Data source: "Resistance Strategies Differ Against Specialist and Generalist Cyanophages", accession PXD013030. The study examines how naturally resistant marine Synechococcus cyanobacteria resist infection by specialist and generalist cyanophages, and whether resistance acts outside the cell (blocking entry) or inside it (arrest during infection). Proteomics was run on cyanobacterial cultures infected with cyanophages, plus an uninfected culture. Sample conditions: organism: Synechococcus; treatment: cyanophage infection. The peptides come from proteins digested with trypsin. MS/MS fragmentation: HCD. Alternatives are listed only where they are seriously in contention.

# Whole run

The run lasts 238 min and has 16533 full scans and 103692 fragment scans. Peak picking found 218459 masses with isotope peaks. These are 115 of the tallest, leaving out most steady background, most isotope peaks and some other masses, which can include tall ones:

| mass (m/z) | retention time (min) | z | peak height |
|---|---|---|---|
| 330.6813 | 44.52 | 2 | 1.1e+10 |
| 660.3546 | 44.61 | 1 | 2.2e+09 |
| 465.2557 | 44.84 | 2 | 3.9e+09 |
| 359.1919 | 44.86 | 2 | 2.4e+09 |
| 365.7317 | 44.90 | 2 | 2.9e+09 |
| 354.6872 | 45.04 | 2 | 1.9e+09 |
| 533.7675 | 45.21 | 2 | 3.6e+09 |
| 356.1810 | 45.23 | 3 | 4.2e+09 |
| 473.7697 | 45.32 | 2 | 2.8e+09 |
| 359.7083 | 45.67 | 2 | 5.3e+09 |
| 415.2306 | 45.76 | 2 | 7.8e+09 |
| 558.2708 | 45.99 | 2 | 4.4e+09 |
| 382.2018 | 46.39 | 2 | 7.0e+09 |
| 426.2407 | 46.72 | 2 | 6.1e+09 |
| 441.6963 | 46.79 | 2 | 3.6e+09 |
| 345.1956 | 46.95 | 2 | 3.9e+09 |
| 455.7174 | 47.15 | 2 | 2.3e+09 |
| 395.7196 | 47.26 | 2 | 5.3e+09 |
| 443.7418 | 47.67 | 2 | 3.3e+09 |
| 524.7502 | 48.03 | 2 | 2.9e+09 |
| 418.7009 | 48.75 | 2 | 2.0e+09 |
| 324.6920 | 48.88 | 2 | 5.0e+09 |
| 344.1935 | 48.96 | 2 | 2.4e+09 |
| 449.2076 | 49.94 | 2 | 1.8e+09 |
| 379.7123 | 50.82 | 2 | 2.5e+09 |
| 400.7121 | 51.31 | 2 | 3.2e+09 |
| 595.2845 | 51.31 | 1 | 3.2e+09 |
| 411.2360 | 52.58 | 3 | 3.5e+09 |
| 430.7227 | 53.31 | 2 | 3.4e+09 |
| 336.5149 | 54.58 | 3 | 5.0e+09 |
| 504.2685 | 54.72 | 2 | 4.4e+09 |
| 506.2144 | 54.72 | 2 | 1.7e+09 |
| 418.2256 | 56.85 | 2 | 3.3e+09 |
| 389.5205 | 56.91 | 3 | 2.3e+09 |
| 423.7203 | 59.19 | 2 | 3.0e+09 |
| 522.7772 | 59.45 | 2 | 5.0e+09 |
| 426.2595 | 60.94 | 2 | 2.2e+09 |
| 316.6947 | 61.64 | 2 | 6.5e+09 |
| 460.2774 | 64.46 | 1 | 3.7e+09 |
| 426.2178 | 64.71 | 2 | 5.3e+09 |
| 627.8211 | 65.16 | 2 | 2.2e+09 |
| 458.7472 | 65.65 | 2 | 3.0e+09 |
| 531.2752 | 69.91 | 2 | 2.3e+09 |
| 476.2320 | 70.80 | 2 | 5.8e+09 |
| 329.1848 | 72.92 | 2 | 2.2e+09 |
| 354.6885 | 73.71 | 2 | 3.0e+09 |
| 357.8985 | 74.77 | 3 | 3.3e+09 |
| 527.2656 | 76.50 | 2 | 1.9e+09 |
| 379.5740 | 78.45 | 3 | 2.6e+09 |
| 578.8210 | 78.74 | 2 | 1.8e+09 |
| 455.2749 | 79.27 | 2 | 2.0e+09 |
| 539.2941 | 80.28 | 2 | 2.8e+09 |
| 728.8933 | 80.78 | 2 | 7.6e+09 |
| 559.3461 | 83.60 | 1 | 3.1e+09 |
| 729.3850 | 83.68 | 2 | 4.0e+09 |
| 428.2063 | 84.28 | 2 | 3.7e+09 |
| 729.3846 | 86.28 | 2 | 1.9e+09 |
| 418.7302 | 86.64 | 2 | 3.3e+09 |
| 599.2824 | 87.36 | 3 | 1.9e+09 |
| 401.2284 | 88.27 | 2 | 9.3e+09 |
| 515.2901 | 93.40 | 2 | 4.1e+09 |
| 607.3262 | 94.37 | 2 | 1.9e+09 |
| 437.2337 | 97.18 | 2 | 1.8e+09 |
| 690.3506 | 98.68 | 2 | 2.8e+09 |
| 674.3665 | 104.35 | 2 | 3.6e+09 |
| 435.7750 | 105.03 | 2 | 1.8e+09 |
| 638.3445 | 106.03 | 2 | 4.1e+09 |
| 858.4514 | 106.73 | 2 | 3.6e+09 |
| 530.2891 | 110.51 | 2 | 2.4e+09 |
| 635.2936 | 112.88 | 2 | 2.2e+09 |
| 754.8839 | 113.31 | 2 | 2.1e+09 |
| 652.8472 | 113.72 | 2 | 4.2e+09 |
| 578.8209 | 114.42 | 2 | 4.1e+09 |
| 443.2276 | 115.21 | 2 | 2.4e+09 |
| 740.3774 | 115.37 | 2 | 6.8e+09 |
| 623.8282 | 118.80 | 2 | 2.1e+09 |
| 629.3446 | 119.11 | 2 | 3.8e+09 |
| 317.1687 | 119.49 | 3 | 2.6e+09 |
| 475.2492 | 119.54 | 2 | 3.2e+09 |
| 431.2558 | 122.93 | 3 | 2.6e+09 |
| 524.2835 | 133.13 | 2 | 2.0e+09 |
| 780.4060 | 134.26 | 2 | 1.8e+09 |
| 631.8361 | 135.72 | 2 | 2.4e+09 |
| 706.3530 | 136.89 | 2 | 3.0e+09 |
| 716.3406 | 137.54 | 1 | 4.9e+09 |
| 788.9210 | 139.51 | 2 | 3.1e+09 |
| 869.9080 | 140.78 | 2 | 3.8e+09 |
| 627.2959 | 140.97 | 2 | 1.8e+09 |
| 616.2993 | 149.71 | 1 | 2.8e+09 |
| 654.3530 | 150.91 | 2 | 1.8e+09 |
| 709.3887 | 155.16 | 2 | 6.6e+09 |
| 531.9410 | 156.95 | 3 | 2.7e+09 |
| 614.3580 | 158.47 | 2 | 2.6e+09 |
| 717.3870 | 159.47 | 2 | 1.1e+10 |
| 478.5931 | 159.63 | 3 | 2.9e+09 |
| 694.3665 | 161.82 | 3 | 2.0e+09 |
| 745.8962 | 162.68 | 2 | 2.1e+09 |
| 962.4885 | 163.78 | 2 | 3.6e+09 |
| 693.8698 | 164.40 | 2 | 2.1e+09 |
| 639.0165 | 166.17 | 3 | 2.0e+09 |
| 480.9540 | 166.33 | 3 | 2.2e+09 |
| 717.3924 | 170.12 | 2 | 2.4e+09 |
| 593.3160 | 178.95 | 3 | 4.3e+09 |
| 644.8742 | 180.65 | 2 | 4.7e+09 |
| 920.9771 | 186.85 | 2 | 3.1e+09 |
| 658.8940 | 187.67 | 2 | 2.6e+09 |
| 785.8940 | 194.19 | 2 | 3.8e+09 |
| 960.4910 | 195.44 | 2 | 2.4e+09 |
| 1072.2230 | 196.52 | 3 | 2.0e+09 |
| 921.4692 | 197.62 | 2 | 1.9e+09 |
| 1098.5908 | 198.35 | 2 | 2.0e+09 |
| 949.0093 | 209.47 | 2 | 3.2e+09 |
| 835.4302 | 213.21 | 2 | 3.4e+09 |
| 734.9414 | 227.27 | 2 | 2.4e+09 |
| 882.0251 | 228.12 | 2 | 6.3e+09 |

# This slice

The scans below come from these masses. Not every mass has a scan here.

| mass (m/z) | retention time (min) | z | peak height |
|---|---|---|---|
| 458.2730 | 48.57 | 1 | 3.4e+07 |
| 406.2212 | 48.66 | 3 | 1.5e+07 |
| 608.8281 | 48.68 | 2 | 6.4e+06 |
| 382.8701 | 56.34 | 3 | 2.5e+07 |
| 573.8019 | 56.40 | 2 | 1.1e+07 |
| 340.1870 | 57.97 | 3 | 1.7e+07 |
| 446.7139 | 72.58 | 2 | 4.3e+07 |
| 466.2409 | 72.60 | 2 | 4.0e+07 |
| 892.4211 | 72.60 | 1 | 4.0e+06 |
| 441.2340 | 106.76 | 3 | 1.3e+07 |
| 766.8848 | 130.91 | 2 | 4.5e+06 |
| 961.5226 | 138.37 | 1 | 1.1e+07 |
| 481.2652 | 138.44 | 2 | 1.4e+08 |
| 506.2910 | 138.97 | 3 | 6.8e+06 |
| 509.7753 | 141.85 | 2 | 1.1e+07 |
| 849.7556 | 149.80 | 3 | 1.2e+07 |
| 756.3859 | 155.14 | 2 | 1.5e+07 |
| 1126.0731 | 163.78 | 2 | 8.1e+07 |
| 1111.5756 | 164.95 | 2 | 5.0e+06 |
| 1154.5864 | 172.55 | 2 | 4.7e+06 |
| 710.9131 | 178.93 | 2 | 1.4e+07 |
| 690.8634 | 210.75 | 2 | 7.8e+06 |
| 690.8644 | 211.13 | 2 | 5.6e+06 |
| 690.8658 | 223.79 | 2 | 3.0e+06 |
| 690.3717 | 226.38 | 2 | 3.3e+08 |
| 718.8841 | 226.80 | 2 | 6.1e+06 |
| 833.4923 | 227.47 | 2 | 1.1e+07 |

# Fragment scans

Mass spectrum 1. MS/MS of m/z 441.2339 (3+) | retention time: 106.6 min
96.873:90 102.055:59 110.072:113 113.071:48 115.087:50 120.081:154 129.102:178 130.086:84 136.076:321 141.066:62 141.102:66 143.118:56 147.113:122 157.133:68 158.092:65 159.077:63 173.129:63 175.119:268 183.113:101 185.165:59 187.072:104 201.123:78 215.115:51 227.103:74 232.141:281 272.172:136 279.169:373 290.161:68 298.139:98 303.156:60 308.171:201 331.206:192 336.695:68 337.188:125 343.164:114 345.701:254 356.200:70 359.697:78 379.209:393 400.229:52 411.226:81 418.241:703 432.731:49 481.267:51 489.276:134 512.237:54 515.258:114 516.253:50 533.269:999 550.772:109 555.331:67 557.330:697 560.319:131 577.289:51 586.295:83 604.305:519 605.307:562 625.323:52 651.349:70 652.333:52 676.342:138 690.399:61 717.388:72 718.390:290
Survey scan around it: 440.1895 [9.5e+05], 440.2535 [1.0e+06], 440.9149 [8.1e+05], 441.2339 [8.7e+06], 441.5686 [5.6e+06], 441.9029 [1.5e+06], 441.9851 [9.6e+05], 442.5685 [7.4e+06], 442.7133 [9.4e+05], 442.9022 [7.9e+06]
Best hit: GLHAPELADSVGR
How sure: secure
Alternatives: n/a
Fragment ions:
m/z 533.269: y5
m/z 418.241: y4
m/z 605.307: b6
m/z 604.305: y6
m/z 379.209: b4
m/z 718.390: b7
m/z 232.141: y2
m/z 175.119: y1
m/z 308.171: b3
m/z 331.206: y3
m/z 515.258: y5-H2O
m/z 110.072: Imm-H
m/z 187.072: int(AD)
m/z 298.139: int(APE)
m/z 586.295: y6-H2O
m/z 411.226: int(APEL)
m/z 359.697: b7^2
m/z 227.103: int(PE)
m/z 717.388: y7
m/z 290.161: b3-H2O
m/z 158.092: y1-NH3
m/z 159.077: int(AD-CO)
m/z 690.399: a7
m/z 303.156: b6^2
m/z 102.055: Imm-E
m/z 143.118: a2
m/z 400.229: y4-H2O
m/z 215.115: y2-NH3

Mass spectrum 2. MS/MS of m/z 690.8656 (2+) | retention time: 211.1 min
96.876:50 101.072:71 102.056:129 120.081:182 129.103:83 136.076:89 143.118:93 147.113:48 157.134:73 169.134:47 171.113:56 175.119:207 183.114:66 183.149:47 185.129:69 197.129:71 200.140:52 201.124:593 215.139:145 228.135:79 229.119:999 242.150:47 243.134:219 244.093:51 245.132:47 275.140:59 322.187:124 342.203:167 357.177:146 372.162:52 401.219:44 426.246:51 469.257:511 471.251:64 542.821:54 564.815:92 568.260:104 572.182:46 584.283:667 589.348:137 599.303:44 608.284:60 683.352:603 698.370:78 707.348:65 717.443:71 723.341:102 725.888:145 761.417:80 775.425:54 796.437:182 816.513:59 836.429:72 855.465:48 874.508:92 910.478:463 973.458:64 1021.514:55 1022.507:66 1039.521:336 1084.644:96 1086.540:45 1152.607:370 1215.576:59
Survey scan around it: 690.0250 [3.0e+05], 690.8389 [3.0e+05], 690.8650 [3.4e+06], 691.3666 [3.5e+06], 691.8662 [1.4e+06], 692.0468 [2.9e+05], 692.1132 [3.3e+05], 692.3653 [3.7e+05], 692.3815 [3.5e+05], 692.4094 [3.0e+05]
Best hit: VELENLVN(deam)FFR
How sure: secure
Alternatives: n/a
Fragment ions:
m/z 229.119: b2
m/z 584.283: y4
m/z 683.352: y5
m/z 201.124: a2
m/z 469.257: y3
m/z 910.478: y7
m/z 1152.607: y9
m/z 1039.521: y8
m/z 243.134: int(EL)
m/z 175.119: y1
m/z 796.437: y6
m/z 120.081: Imm-F
m/z 342.203: b3
m/z 357.177: int(LEN)
m/z 215.139: int(EL-CO)
m/z 102.056: Imm-E
m/z 322.187: y2
m/z 568.260: b5-NH3
m/z 228.135: int(NL)
m/z 698.370: b6
m/z 1021.514: y8-H2O
m/z 200.140: int(NL-CO)
m/z 244.093: int(EN)

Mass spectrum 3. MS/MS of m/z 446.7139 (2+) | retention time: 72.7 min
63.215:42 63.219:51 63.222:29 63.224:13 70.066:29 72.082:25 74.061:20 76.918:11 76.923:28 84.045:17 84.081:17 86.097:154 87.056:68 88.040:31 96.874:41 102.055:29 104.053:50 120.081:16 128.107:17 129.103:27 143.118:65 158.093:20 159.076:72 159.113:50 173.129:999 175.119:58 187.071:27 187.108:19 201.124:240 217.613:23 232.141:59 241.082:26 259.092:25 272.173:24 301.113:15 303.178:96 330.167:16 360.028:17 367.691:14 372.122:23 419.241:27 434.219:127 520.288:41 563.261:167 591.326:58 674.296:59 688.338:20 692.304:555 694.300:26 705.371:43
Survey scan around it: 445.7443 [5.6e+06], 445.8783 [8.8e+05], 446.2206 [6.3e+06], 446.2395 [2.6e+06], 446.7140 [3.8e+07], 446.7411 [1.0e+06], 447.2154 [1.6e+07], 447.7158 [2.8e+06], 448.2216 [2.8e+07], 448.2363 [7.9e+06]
Best hit: SIEEMAGR
How sure: secure
Alternatives: n/a
Fragment ions:
m/z 173.129: a2
m/z 692.304: y6
m/z 201.124: b2
m/z 563.261: y5
m/z 86.097: Imm-L/I
m/z 434.219: y4
m/z 303.178: y3
m/z 232.141: y2
m/z 674.296: y6-H2O
m/z 175.119: y1
m/z 104.053: Imm-M
m/z 102.055: Imm-E
m/z 241.082: int(EE-H2O)
m/z 259.092: int(EE)
m/z 217.613: y4^2
m/z 158.093: y1-NH3
m/z 84.045: Imm-E-H2O
m/z 330.167: b3

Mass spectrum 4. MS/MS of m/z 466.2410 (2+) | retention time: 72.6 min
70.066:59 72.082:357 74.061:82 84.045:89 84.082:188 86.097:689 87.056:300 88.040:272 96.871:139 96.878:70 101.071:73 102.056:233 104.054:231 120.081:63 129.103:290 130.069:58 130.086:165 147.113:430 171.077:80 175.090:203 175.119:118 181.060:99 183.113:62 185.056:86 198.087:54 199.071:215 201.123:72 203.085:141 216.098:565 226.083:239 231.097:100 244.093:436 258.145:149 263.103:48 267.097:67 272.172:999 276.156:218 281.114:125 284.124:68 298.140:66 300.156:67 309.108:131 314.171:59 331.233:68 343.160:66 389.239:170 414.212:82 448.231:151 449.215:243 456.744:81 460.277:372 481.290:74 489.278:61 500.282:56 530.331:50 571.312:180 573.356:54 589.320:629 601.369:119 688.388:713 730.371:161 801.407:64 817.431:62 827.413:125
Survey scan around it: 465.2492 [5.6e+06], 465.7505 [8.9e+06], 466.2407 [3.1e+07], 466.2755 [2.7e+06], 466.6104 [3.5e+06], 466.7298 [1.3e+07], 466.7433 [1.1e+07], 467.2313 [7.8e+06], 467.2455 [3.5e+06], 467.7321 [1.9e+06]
Best hit: NEVEALEK
How sure: secure
Alternatives: n/a
Fragment ions:
m/z 688.388: y6
m/z 86.097: Imm-L/I
m/z 589.320: y5
m/z 216.098: a2
m/z 244.093: b2
m/z 147.113: y1
m/z 460.277: y4
m/z 72.082: Imm-V
m/z 87.056: a1
m/z 129.103: y1-H2O
m/z 226.083: b2-H2O
m/z 102.056: Imm-E
m/z 276.156: y2
m/z 84.082: Imm-K-NH3
m/z 571.312: y5-H2O
m/z 389.239: y3
m/z 130.086: y1-NH3
m/z 258.145: y2-H2O
m/z 84.045: Imm-E-H2O
m/z 300.156: int(VEA)
m/z 343.160: b3
m/z 817.431: y7
m/z 314.171: int(EAL)

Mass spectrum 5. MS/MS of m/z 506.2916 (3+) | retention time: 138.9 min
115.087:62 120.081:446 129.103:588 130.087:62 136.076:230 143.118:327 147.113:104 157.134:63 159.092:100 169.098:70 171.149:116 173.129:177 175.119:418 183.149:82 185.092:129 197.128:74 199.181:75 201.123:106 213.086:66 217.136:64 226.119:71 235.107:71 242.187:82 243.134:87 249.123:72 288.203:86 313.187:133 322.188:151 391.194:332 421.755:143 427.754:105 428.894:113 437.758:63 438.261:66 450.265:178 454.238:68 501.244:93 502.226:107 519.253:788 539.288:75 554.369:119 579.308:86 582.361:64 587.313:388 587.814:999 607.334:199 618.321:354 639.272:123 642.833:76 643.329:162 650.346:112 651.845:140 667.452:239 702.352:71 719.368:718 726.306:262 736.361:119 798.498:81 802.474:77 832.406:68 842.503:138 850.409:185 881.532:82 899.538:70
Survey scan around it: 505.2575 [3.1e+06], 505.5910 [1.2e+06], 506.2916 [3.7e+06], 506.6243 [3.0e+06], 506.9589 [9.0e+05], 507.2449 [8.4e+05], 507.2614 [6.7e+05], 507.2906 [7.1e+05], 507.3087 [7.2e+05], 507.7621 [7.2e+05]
Best hit: IKLAQLMTVQSER
How sure: secure
Alternatives: n/a
Fragment ions:
m/z 519.253: y4
m/z 719.368: y6
m/z 175.119: y1
m/z 618.321: y5
m/z 391.194: y3
m/z 667.452: b6
m/z 850.409: y7
m/z 313.187: int(LAQ)
m/z 554.369: b5
m/z 502.226: y4-NH3
m/z 501.244: y4-H2O
m/z 881.532: b8-H2O
m/z 242.187: b2
m/z 798.498: b7
m/z 899.538: b8
m/z 832.406: y7-H2O

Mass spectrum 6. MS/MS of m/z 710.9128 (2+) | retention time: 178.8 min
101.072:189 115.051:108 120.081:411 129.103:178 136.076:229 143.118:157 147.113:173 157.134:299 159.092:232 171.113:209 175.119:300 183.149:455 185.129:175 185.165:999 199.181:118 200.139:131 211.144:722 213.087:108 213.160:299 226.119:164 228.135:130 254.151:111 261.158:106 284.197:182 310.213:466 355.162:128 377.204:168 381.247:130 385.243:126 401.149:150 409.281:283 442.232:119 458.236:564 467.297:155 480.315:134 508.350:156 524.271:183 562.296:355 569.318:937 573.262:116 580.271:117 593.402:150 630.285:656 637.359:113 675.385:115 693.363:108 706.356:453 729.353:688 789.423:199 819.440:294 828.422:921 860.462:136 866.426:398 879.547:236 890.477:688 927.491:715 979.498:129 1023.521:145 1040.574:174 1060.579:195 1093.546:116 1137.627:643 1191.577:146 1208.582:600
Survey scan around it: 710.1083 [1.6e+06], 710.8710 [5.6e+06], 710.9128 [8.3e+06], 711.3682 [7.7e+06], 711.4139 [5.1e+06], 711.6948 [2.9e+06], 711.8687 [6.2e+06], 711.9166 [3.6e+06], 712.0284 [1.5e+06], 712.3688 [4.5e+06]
Best hit: LGLPLVVVGDGPER
How sure: secure
Alternatives: n/a
Fragment ions:
m/z 569.318: y11^2
m/z 828.422: y8
m/z 927.491: y9
m/z 729.353: y7
m/z 630.285: y6
m/z 1137.627: y11
m/z 458.236: y4
m/z 310.213: int(PLV)
m/z 175.119: y1
m/z 409.281: int(PLVV)
m/z 171.113: b2
m/z 284.197: b3
m/z 1040.574: y10
m/z 143.118: a2
m/z 508.350: int(PLVVV)
m/z 593.402: b6
m/z 381.247: b4
m/z 573.262: y5
Further peaks fit a co-eluting peptide: LVDNLNDLFTEK (2+), giving y1 147.113, b2 213.160, y3 377.204, b4 442.232, y4 524.271, y5 637.359, y7 866.426, y9 1093.546, y10 1208.582

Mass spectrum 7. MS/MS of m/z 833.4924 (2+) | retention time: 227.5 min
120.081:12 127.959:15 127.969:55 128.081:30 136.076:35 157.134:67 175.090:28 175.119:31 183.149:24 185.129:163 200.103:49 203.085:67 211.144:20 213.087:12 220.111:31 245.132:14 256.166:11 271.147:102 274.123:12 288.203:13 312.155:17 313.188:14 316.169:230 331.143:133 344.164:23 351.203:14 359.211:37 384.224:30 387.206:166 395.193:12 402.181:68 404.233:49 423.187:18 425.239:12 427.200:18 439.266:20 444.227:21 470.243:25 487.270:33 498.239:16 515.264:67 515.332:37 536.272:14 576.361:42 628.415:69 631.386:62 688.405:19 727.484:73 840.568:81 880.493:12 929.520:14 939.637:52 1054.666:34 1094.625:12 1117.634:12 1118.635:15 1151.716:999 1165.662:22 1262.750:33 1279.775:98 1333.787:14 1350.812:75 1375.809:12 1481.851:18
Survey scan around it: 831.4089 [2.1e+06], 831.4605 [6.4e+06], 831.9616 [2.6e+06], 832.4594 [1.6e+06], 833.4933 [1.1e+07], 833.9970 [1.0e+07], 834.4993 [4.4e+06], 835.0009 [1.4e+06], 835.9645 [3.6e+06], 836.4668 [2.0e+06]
Best hit: ALMAQPDVLVINLLR
How sure: secure
Alternatives: n/a
Fragment ions:
m/z 1151.716: y10
m/z 316.169: b3
m/z 387.206: b4
m/z 185.129: b2
m/z 331.143: int(MAQ)
m/z 1279.775: y11
m/z 840.568: y7
m/z 1350.812: y12
m/z 727.484: y6
m/z 628.415: y5
m/z 203.085: int(MA)
m/z 515.264: b5
m/z 157.134: a2
m/z 631.386: y11-H2O^2
m/z 939.637: y8
m/z 200.103: int(AQ)
m/z 576.361: y10^2
m/z 359.211: a4
m/z 515.332: y4
m/z 1054.666: y9
m/z 1262.750: y11-NH3
m/z 487.270: a5
m/z 175.119: y1
m/z 175.090: int(MA-CO)
m/z 444.227: int(LMAQ)
m/z 1481.851: y13
m/z 312.155: int(PDV)
m/z 498.239: b5-NH3
m/z 1333.787: y12-NH3
m/z 245.132: int(LM)
m/z 288.203: y2
m/z 425.239: int(PDVL)
m/z 213.087: int(PD)

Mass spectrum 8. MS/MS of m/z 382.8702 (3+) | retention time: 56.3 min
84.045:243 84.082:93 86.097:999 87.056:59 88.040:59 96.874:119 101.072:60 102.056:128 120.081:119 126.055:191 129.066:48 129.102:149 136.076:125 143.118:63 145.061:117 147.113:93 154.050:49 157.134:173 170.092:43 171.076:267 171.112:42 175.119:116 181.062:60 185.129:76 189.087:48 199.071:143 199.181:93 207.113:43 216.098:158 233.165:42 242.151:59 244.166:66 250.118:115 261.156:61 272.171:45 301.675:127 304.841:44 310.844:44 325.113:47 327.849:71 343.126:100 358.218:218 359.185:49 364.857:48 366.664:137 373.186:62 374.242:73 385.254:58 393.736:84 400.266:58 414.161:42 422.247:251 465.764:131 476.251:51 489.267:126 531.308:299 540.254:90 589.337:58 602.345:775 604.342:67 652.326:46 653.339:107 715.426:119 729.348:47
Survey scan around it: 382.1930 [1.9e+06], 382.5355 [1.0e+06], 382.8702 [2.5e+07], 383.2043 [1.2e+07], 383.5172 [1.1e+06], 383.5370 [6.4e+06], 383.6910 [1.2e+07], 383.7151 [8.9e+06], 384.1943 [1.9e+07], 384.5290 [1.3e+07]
Best hit: ESSGAIAMRPK
How sure: secure
Alternatives: n/a
Fragment ions:
m/z 86.097: Imm-L/I
m/z 602.345: y5
m/z 531.308: y4
m/z 422.247: y8^2
m/z 84.045: Imm-E-H2O
m/z 358.218: y6^2
m/z 157.134: int(AI-CO)
m/z 216.098: int(SGA)
m/z 129.102: y1-H2O
m/z 199.071: b2-H2O
m/z 465.764: y9^2
m/z 102.056: a1
m/z 301.675: y5^2
m/z 715.426: y6
m/z 145.061: int(SG)
m/z 343.126: b4-H2O
m/z 147.113: y1
m/z 84.082: Imm-K-NH3
m/z 393.736: y7^2
m/z 185.129: int(AI)
m/z 244.166: y2
m/z 101.072: int(GA-CO)
m/z 242.151: int(GAI)
m/z 400.266: y3
m/z 359.185: int(AMR)
m/z 189.087: a2
m/z 129.066: int(GA)
m/z 310.844: y9^3
m/z 414.161: b5-H2O

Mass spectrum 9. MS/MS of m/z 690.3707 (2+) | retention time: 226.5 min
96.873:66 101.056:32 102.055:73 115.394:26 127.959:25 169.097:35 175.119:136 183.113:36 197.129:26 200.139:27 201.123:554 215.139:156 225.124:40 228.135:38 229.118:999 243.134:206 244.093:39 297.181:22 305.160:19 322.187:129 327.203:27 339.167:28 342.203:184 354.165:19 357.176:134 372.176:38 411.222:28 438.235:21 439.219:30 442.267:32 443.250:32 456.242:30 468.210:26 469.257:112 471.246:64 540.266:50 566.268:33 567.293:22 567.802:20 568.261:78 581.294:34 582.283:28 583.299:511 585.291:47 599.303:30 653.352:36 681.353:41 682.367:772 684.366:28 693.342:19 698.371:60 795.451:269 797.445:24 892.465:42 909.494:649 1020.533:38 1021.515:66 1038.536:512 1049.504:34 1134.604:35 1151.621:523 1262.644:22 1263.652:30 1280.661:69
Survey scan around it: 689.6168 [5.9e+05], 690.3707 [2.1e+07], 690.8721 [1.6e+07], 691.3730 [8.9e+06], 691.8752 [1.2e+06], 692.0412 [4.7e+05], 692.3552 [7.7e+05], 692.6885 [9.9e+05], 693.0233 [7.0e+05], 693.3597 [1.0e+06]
Compared with scan 2, this peptide measures about 0.99 Da lighter. Shared peaks include that scan's b2, b3, b6, y1, y2 and y3. Moved by the same mass: scan 2's y4 to 583.299, y5 to 682.367, y6 to 795.451, y7 to 909.494, y8 to 1038.536.
Best hit: VELENLVNFFR
How sure: secure
Alternatives: n/a
Fragment ions:
m/z 229.118: b2
m/z 682.367: y5
m/z 909.494: y7
m/z 201.123: a2
m/z 1151.621: y9
m/z 1038.536: y8
m/z 583.299: y4
m/z 795.451: y6
m/z 243.134: int(EL)
m/z 342.203: b3
m/z 215.139: int(EL-CO)
m/z 175.119: y1
m/z 357.176: int(LEN)
m/z 322.187: y2
m/z 469.257: y3
m/z 568.261: b5-NH3
m/z 102.055: Imm-E
m/z 1280.661: y10
m/z 1021.515: y8-NH3
m/z 471.246: b4
m/z 698.371: b6
m/z 585.291: b5
m/z 892.465: y7-NH3
m/z 225.124: int(EL-H2O)
m/z 244.093: int(EN)
m/z 1020.533: y8-H2O
m/z 372.176: int(ELE)
m/z 228.135: int(NL)
m/z 1134.604: y9-NH3
m/z 566.268: y4-NH3
m/z 443.250: a4
m/z 1263.652: y10-H2O iso1
m/z 456.242: int(ENLV)
m/z 339.167: int(LEN-H2O)
m/z 200.139: int(NL-CO)
m/z 327.203: int(NLV)
m/z 797.445: b7
m/z 1262.644: y10-H2O
m/z 567.802: y9-NH3^2
m/z 305.160: y2-NH3
m/z 354.165: int(ELE-H2O)

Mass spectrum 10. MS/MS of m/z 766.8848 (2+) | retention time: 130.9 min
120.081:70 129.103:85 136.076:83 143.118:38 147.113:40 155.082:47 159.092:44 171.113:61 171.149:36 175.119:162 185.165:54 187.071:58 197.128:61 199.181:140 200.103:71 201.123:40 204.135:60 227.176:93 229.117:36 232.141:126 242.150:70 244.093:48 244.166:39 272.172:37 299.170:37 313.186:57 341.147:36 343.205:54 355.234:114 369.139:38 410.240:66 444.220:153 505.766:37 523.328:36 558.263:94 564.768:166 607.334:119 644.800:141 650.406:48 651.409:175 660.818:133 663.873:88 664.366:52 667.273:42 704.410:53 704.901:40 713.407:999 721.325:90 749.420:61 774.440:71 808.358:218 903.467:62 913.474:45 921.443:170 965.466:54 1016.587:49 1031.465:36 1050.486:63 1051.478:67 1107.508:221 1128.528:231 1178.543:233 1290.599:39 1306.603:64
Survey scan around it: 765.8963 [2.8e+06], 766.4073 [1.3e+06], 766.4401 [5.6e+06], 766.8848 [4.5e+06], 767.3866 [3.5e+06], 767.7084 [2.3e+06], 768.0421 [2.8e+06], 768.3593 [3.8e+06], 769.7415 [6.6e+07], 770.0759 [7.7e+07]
Best hit: LLQAGELSYNPDGR
How sure: probable
Alternatives: n/a
Fragment ions:
m/z 1178.543: y11
m/z 1107.508: y10
m/z 808.358: y7
m/z 921.443: y8
m/z 175.119: y1
m/z 444.220: y4
m/z 644.800: y12-H2O^2
m/z 199.181: a2
m/z 232.141: y2
m/z 355.234: b3
m/z 558.263: y5
m/z 227.176: b2
m/z 721.325: y6
m/z 136.076: Imm-Y
m/z 1306.603: y12
m/z 1050.486: y9
m/z 313.186: int(LQA)

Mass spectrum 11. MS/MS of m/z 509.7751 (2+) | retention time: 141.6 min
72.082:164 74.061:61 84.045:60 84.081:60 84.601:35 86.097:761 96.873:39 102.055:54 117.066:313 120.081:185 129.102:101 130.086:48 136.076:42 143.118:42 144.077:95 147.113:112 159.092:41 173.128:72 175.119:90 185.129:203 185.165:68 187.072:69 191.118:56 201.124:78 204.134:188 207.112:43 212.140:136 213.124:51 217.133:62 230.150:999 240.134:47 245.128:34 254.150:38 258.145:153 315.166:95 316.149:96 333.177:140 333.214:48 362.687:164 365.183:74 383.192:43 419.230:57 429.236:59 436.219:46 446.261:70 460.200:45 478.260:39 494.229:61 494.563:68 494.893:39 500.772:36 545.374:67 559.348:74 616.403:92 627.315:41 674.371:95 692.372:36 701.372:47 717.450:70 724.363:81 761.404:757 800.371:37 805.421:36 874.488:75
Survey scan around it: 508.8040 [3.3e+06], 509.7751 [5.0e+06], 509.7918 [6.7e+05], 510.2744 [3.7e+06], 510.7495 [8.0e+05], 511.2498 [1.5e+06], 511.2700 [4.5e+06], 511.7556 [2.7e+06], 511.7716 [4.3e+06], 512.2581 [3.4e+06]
Best hit: (cam)-SLSDIIEGK
How sure: probable
Alternatives: n/a
Fragment ions:
m/z 230.150: a2
m/z 86.097: Imm-L/I
m/z 761.404: y7
m/z 117.066: a1
m/z 204.134: y2
m/z 258.145: b2
m/z 333.177: y3
m/z 147.113: y1
m/z 129.102: y1-H2O
m/z 316.149: y3-NH3
m/z 674.371: y6
m/z 315.166: y3-H2O
m/z 201.124: int(LS)
m/z 874.488: y8
m/z 559.348: y5
m/z 173.128: int(LS-CO)
m/z 446.261: y4
m/z 187.072: int(EG)
m/z 84.045: Imm-E-H2O
m/z 84.081: Imm-K-NH3
m/z 429.236: y4-NH3
m/z 102.055: Imm-E
m/z 130.086: y1-NH3
m/z 240.134: b2-H2O
m/z 460.200: b4
m/z 500.772: precursor-H2O^2

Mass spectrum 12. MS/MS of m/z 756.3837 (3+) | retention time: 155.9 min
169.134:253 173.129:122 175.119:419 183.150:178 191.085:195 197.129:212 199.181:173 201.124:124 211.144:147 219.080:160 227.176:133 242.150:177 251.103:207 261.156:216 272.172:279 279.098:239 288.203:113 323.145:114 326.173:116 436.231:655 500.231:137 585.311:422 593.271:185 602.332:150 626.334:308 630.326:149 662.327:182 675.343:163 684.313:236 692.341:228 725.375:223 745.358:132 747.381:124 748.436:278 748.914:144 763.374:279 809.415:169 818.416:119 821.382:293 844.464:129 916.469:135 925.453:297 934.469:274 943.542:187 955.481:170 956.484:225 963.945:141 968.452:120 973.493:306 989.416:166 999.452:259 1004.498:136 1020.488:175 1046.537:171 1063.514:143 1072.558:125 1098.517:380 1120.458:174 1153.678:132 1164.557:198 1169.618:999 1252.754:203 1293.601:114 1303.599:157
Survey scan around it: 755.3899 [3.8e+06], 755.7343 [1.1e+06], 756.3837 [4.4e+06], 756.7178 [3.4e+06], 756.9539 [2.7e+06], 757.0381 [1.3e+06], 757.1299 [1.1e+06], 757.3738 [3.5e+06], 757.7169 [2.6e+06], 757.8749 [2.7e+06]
Best hit: no reliable match

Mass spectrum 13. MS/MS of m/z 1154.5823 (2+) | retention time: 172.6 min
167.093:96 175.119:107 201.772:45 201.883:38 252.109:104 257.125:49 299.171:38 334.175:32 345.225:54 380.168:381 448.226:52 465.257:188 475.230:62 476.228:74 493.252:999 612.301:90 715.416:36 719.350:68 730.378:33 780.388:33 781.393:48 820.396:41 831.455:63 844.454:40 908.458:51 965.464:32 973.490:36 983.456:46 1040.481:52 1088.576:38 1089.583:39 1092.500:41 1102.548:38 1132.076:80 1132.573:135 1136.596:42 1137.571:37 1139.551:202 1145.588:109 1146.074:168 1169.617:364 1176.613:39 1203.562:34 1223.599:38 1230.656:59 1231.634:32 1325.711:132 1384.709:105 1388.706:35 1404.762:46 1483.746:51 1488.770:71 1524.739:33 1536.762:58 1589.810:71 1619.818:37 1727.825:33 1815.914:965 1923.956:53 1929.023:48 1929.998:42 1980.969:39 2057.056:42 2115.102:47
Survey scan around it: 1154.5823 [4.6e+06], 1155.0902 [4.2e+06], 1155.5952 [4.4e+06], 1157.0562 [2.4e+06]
Best hit: (cam)-HGGAIPETYGVPVEEIQEGIR
How sure: uncertain
Alternatives: H(cam)GGAIPETYGVPVEEIQEGIR [outside chance]
Localization is not certain.
Fragment ions (top candidate):
m/z 493.252: b5
m/z 1815.914: y16
m/z 380.168: b4
m/z 1169.617: y10
m/z 1139.551: b11
m/z 465.257: a5
m/z 1146.074: precursor-NH3^2
m/z 1325.711: y12
m/z 1145.588: precursor-H2O^2
m/z 175.119: y1
m/z 252.109: b2
m/z 167.093: a1
m/z 1488.770: y13
m/z 1589.810: y14
m/z 719.350: b7
m/z 345.225: y3
m/z 1040.481: b10
m/z 908.458: y16^2
m/z 983.456: b9
m/z 2057.056: y19
m/z 820.396: b8
m/z 844.454: y7
m/z 299.171: int(GGAI)
m/z 973.490: y8
m/z 715.416: y6

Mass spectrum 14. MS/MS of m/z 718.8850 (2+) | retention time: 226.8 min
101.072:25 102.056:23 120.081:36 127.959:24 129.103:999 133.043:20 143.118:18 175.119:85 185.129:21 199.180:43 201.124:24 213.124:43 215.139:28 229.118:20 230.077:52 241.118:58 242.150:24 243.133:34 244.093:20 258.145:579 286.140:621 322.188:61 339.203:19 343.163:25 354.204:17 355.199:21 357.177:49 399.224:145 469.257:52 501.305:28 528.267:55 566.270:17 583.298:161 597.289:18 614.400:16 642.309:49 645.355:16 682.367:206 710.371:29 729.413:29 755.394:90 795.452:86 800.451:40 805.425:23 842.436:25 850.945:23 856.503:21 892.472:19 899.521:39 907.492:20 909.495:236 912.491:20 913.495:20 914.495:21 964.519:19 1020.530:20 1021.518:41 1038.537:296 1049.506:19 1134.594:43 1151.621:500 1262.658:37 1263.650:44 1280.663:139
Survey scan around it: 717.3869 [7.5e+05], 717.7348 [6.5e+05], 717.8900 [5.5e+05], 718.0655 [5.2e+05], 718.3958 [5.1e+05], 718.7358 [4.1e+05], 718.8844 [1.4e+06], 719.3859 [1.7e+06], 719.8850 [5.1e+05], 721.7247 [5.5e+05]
Against scan 9, this peptide measures about 57.03 Da heavier. The peaks in common include scan 9's y3, y4, y5, y6, y7, y8, y9 and y10. Shifted by that mass: scan 9's b2 to 286.140, b3 to 399.224, b4 to 528.267, b5 to 642.309, b6 to 755.394.
Best hit: (cam)-VELENLVNFFR
How sure: probable
Alternatives: n/a
Fragment ions:
m/z 129.103: a1
m/z 286.140: b2
m/z 258.145: a2
m/z 1151.621: y9
m/z 1038.537: y8
m/z 909.495: y7
m/z 682.367: y5
m/z 583.298: y4
m/z 399.224: b3
m/z 1280.663: y10
m/z 755.394: b6
m/z 795.452: y6
m/z 175.119: y1
m/z 322.188: y2
m/z 528.267: b4
m/z 469.257: y3
m/z 642.309: b5
m/z 357.177: int(LEN)
m/z 1134.594: y9-NH3
m/z 1021.518: y8-NH3
m/z 120.081: Imm-F
m/z 243.133: int(EL)
m/z 710.371: precursor-NH3^2
m/z 215.139: int(EL-CO)
m/z 102.056: Imm-E
m/z 1020.530: y8-H2O
m/z 244.093: int(EN)
m/z 892.472: y7-NH3
m/z 566.270: y4-NH3

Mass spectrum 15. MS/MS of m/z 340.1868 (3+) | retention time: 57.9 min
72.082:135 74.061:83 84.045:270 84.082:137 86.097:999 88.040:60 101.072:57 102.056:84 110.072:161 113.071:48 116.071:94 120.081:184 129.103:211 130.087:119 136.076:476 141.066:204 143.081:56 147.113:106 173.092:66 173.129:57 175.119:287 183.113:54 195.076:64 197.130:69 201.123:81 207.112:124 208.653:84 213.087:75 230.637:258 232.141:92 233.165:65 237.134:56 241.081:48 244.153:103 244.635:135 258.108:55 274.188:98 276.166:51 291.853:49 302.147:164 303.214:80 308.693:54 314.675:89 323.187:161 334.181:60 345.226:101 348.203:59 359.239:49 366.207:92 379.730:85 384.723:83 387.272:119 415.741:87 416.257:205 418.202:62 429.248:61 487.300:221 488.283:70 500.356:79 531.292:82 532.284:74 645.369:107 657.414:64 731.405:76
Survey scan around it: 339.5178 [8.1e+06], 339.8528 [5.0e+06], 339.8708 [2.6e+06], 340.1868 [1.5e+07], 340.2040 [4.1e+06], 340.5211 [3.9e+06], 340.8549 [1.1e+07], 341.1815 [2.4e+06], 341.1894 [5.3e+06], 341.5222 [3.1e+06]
Best hit: not identified

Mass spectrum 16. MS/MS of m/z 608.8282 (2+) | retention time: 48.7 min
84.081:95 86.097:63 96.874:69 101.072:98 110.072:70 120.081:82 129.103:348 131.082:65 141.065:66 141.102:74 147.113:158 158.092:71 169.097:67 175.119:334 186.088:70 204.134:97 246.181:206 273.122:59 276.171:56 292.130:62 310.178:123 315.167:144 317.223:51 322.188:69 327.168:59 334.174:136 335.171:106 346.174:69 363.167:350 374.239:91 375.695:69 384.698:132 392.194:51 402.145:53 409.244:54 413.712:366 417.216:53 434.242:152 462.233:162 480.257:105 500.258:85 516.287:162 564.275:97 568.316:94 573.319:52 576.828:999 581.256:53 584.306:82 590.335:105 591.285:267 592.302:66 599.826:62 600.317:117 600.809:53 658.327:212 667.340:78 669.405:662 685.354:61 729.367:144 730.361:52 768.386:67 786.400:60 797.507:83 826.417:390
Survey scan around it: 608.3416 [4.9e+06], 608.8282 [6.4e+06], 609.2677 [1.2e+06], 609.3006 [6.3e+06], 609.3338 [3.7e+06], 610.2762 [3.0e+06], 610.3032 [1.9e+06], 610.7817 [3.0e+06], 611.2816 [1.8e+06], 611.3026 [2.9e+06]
Best hit: ANSM(ox)KPLAAAAR
How sure: secure
Alternatives: n/a
Fragment ions:
m/z 576.828: precursor-CH4SO^2
m/z 669.405: y7
m/z 175.119: y1
m/z 516.287: y10^2
m/z 600.317: precursor-NH3^2
m/z 84.081: Imm-K-NH3
m/z 797.507: y8
m/z 158.092: a2
m/z 186.088: b2
m/z 86.097: Imm-L/I
m/z 599.826: precursor-H2O^2
m/z 273.122: b3
m/z 402.145: b4-H2O
m/z 573.319: y11^2

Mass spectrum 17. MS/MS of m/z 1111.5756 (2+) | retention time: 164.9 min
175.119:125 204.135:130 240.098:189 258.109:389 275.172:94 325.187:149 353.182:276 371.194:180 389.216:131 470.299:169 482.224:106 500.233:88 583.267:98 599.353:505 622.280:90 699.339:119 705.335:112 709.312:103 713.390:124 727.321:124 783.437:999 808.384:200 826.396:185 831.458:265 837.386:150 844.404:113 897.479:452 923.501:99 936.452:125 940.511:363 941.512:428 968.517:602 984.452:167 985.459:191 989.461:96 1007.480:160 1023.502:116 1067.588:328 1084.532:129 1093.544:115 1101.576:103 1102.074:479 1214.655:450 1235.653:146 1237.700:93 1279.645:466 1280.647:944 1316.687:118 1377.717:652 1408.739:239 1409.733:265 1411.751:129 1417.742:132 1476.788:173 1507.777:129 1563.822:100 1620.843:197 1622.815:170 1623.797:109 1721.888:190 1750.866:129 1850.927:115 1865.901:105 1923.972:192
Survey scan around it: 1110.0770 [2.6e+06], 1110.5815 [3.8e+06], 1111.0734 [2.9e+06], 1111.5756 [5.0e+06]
Best hit: EQIETGSVYFVANPSPLNAGK selected as M+1
How sure: probable
Alternatives: n/a
Fragment ions:
m/z 783.437: y8
m/z 1377.717: y13
m/z 968.517: y10
m/z 599.353: y6
m/z 897.479: y9
m/z 1214.655: y12
m/z 258.109: b2
m/z 1067.588: y11
m/z 353.182: b3-H2O
m/z 1620.843: y16
m/z 1721.888: y17
m/z 240.098: b2-H2O
m/z 826.396: b8-H2O
m/z 371.194: b3
m/z 1476.788: y14
m/z 325.187: int(PLN)
m/z 389.216: y4
m/z 204.135: y2
m/z 727.321: b7-H2O
m/z 1850.927: y18
m/z 844.404: b8
m/z 482.224: b4-H2O
m/z 1563.822: y15
m/z 989.461: b9-H2O
m/z 275.172: y3
m/z 500.233: b4

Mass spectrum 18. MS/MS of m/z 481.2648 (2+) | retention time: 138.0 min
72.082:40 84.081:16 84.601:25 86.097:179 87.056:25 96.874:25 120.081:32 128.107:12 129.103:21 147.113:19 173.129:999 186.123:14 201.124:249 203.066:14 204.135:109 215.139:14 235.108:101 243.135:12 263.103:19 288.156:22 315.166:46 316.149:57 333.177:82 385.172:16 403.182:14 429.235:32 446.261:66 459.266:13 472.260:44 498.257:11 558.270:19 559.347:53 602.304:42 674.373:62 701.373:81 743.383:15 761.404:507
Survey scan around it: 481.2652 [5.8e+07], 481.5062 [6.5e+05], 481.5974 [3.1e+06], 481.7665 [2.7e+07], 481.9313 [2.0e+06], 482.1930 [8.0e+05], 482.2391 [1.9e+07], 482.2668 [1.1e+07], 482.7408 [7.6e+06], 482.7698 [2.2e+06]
Compared with scan 11, the neutral mass is about 57.02 Da lighter. Shared peaks include scan 11's y1, y2, y3, y4, y5, y6 and y7. Shifted by that mass: that scan's b2 to 201.124, b4 to 403.182.
Best hit: SLSDIIEGK
How sure: secure
Alternatives: n/a
Fragment ions:
m/z 173.129: a2
m/z 761.404: y7
m/z 201.124: b2
m/z 86.097: Imm-L/I
m/z 204.135: y2
m/z 333.177: y3
m/z 446.261: y4
m/z 674.373: y6
m/z 316.149: y3-NH3
m/z 559.347: y5
m/z 315.166: y3-H2O
m/z 472.260: precursor-H2O^2
m/z 429.235: y4-NH3
m/z 288.156: b3
m/z 129.103: y1-H2O
m/z 147.113: y1
m/z 84.081: Imm-K-NH3
m/z 385.172: b4-H2O
m/z 203.066: int(SD)
m/z 403.182: b4
m/z 215.139: int(IE-CO)
m/z 186.123: y2-H2O
m/z 243.135: int(IE)
m/z 498.257: b5-H2O

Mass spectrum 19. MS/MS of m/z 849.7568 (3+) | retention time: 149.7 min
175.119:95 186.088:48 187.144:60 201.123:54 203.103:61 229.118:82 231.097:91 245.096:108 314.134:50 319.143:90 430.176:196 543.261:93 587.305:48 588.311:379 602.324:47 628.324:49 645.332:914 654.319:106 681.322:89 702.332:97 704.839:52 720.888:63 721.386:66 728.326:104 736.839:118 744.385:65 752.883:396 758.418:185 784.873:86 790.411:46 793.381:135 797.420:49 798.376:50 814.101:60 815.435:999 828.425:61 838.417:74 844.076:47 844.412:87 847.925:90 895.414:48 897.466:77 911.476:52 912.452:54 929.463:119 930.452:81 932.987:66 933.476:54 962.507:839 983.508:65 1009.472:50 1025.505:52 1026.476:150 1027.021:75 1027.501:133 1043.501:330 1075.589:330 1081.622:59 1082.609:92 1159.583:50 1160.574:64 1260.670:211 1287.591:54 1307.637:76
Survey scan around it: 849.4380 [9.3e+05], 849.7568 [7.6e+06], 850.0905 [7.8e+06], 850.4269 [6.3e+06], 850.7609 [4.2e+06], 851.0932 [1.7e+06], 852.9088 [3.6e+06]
Best hit: IDTEKDINNPM(ox)GQLFGLGPSTQR
How sure: secure
Alternatives: n/a
Fragment ions:
m/z 815.435: y8
m/z 645.332: y6
m/z 962.507: y9
m/z 752.883: y14^2
m/z 588.311: y5
m/z 1075.589: y10
m/z 1043.501: b9
m/z 1260.670: y12
m/z 430.176: int(PM(ox)GQ)
m/z 758.418: y7
m/z 1026.476: b9-NH3
m/z 793.381: b14^2
m/z 929.463: b8
m/z 736.839: b13^2
m/z 245.096: int(PM(ox))
m/z 728.326: b13-NH3^2
m/z 702.332: b6
m/z 175.119: y1
m/z 543.261: int(PM(ox)GQL)
m/z 231.097: int(TE)
m/z 844.412: precursor-NH3^3 iso1
m/z 784.873: b14-NH3^2
m/z 229.118: b2
m/z 721.386: y14-CH4SO^2 iso1
m/z 720.888: y14-CH4SO^2
m/z 203.103: int(TE-CO)
m/z 828.425: precursor-CH4SO^3
m/z 201.123: a2
m/z 1287.591: b11
m/z 587.305: b5
m/z 186.088: int(GQ)
m/z 844.076: precursor-NH3^3
m/z 602.324: y11^2

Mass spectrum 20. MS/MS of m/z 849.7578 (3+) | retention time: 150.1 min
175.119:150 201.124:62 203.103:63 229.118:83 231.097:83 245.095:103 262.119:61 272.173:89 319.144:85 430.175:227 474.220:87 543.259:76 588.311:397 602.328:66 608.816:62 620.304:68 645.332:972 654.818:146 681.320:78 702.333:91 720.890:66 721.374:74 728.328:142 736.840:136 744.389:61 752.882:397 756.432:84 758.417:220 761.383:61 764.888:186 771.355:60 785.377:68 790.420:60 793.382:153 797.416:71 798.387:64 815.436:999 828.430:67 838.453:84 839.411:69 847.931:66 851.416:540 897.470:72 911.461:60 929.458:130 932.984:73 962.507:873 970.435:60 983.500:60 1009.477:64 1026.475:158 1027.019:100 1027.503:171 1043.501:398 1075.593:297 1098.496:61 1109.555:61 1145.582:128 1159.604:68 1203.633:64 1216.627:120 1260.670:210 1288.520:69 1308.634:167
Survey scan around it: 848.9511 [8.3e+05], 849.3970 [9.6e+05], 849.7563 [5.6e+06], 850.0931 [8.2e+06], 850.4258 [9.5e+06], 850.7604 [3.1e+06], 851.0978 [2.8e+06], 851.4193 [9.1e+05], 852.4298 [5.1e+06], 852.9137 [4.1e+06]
The same precursor as scan 19 and at about the same time. Shared peaks include that scan's y6, y7, y8, y9, y10, y11^2, y12 and y14^2.
Best hit: IDTEKDINNPM(ox)GQLFGLGPSTQR
How sure: secure
Alternatives: n/a
Fragment ions:
m/z 815.436: y8
m/z 645.332: y6
m/z 962.507: y9
m/z 1043.501: b9
m/z 588.311: y5
m/z 752.882: y14^2
m/z 1075.593: y10
m/z 430.175: int(PM(ox)GQ)
m/z 758.417: y7
m/z 1260.670: y12
m/z 1026.475: b9-NH3
m/z 793.382: b14^2
m/z 175.119: y1
m/z 728.328: b13-NH3^2
m/z 736.840: b13^2
m/z 929.458: b8
m/z 245.095: int(PM(ox))
m/z 702.333: b6
m/z 474.220: int(DTEK)
m/z 229.118: b2
m/z 231.097: int(TE)
m/z 543.259: int(PM(ox)GQL)
m/z 602.328: y11^2
m/z 798.387: b7-NH3
m/z 203.103: int(TE-CO)
m/z 201.124: a2
m/z 1109.555: y20^2

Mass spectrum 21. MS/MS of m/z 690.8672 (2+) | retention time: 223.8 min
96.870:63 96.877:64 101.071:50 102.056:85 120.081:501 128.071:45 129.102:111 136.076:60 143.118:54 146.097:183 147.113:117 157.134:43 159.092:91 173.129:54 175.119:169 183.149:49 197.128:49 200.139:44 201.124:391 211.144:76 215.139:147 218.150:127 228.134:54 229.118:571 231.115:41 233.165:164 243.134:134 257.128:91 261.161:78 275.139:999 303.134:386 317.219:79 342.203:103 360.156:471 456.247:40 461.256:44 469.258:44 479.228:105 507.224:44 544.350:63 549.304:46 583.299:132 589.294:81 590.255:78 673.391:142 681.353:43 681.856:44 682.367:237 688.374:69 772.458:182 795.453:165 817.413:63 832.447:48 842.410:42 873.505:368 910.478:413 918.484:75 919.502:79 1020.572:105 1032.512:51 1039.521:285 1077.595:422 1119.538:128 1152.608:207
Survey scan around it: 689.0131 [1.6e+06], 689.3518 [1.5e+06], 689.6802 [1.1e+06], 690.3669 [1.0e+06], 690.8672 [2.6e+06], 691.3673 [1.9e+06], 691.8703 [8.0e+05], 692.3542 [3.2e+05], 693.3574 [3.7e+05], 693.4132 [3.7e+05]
The same precursor as scan 2, but 13 min later. A modification may sit on another residue here, which would move the fragments between the two sites. Shared peaks include scan 2's b2, b3, y1, y3, y7, y8 and y9.
Best hit: VELEN(deam)LVNFFR
How sure: probable
Alternatives: n/a
Fragment ions:
m/z 229.118: b2
m/z 120.081: Imm-F
m/z 910.478: y7
m/z 201.124: a2
m/z 1039.521: y8
m/z 682.367: y5
m/z 1152.608: y9
m/z 175.119: y1
m/z 795.453: y6
m/z 583.299: y4
m/z 342.203: b3
m/z 102.056: Imm-E
m/z 681.856: precursor-H2O^2
m/z 469.258: y3
m/z 681.353: b6-H2O

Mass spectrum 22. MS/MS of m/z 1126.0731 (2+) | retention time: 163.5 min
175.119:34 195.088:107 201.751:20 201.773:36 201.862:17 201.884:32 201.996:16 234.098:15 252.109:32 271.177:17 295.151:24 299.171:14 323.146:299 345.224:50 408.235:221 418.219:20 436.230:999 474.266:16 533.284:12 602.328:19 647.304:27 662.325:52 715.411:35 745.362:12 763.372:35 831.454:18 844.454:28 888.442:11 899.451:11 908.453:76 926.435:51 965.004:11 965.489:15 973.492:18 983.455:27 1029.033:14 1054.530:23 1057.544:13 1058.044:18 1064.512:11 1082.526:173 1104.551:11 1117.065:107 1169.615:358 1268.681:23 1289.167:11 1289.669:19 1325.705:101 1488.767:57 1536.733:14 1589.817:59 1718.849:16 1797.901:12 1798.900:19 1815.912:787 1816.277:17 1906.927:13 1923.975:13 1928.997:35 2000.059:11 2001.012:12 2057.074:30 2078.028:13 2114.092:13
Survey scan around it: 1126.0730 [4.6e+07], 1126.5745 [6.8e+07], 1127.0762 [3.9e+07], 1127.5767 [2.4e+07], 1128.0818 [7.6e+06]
Best hit: HGGAIPETYGVPVEEIQEGIR
How sure: secure
Alternatives: n/a
Fragment ions:
m/z 436.230: b5
m/z 1815.912: y16
m/z 1169.615: y10
m/z 323.146: b4
m/z 408.235: a5
m/z 1082.526: b11
m/z 1117.065: precursor-H2O^2
m/z 195.088: b2
m/z 1325.705: y12
m/z 908.453: y16^2
m/z 1589.817: y14
m/z 1488.767: y13
m/z 662.325: b7
m/z 926.435: b9
m/z 345.224: y3
m/z 715.411: y6
m/z 1928.997: y17
m/z 763.372: b8
m/z 175.119: y1
m/z 252.109: b3
m/z 2057.074: y19
m/z 844.454: y7
m/z 647.304: int(PETYGV)
m/z 983.455: b10
m/z 295.151: a4
m/z 1268.681: y11
m/z 1054.530: a11
m/z 418.219: b5-H2O
m/z 602.328: y5
m/z 1798.900: y16-NH3
m/z 1058.044: y20^2 iso1
m/z 973.492: y8
m/z 271.177: y2-NH3
m/z 474.266: y4
m/z 1718.849: y15
m/z 234.098: b3-H2O
m/z 299.171: int(GGAI)
m/z 1536.733: b15
m/z 1029.033: y19^2
m/z 1906.927: b18
m/z 1057.544: y20^2
m/z 2114.092: y20
m/z 745.362: b8-H2O
m/z 533.284: b6
m/z 1797.901: y16-H2O
m/z 899.451: y16-H2O^2
m/z 1064.512: b11-H2O
m/z 965.004: y17^2

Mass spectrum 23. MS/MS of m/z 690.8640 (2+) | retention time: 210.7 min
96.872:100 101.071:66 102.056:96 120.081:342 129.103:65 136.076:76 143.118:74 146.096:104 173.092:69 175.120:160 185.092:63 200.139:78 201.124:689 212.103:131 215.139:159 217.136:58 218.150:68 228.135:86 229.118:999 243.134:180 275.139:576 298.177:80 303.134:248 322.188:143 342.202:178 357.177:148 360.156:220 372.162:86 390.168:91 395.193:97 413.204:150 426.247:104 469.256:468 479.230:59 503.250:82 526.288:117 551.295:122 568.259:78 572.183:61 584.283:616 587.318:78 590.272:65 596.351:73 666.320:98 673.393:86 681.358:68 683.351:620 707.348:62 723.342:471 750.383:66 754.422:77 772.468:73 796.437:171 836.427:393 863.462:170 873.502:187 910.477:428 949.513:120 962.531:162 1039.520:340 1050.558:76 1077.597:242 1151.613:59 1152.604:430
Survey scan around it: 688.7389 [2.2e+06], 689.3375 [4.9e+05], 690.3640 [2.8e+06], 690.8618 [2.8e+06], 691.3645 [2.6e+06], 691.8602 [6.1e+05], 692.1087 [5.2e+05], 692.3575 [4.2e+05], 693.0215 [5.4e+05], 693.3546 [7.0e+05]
The same precursor as scan 2 and at about the same time. The peaks in common include that scan's y2, y3, y4, y5, y6, y7, y8 and y9.
Best hit: VELENLVN(deam)FFR
How sure: secure
Alternatives: n/a
Fragment ions:
m/z 229.118: b2
m/z 201.124: a2
m/z 683.351: y5
m/z 584.283: y4
m/z 469.256: y3
m/z 1152.604: y9
m/z 910.477: y7
m/z 120.081: Imm-F
m/z 1039.520: y8
m/z 243.134: int(EL)
m/z 342.202: b3
m/z 796.437: y6
m/z 175.120: y1
m/z 215.139: int(EL-CO)
m/z 357.177: int(LEN)
m/z 322.188: y2
m/z 666.320: y5-NH3
m/z 102.056: Imm-E
m/z 228.135: int(NL)
m/z 200.139: int(NL-CO)
m/z 568.259: b5-NH3

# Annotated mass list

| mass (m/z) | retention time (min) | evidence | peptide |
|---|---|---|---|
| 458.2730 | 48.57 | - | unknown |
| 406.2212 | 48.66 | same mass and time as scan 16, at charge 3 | ANSM(ox)KPLAAAAR |
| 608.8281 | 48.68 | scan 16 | ANSM(ox)KPLAAAAR |
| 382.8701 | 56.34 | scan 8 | ESSGAIAMRPK |
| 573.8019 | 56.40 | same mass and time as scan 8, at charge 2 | ESSGAIAMRPK |
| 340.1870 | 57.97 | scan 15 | unknown |
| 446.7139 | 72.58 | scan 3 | SIEEMAGR |
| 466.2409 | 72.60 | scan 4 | NEVEALEK |
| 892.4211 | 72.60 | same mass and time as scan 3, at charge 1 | SIEEMAGR |
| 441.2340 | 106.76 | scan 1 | GLHAPELADSVGR |
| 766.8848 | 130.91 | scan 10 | LLQAGELSYNPDGR |
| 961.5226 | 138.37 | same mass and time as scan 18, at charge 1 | SLSDIIEGK |
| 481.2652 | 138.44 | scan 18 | SLSDIIEGK |
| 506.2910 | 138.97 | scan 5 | IKLAQLMTVQSER |
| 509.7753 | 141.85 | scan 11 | (cam)-SLSDIIEGK |
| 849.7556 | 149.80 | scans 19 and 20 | IDTEKDINNPM(ox)GQLFGLGPSTQR |
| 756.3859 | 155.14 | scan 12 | unknown |
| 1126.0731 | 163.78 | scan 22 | HGGAIPETYGVPVEEIQEGIR |
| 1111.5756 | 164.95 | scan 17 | EQIETGSVYFVANPSPLNAGK selected as M+1 |
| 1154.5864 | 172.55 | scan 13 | (cam)-HGGAIPETYGVPVEEIQEGIR (uncertain) |
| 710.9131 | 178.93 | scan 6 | LGLPLVVVGDGPER |
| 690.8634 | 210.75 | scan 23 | VELENLVN(deam)FFR |
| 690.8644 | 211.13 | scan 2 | VELENLVN(deam)FFR |
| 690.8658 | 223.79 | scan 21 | VELEN(deam)LVNFFR |
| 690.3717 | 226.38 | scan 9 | VELENLVNFFR |
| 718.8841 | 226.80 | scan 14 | (cam)-VELENLVNFFR |
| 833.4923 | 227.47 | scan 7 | ALMAQPDVLVINLLR |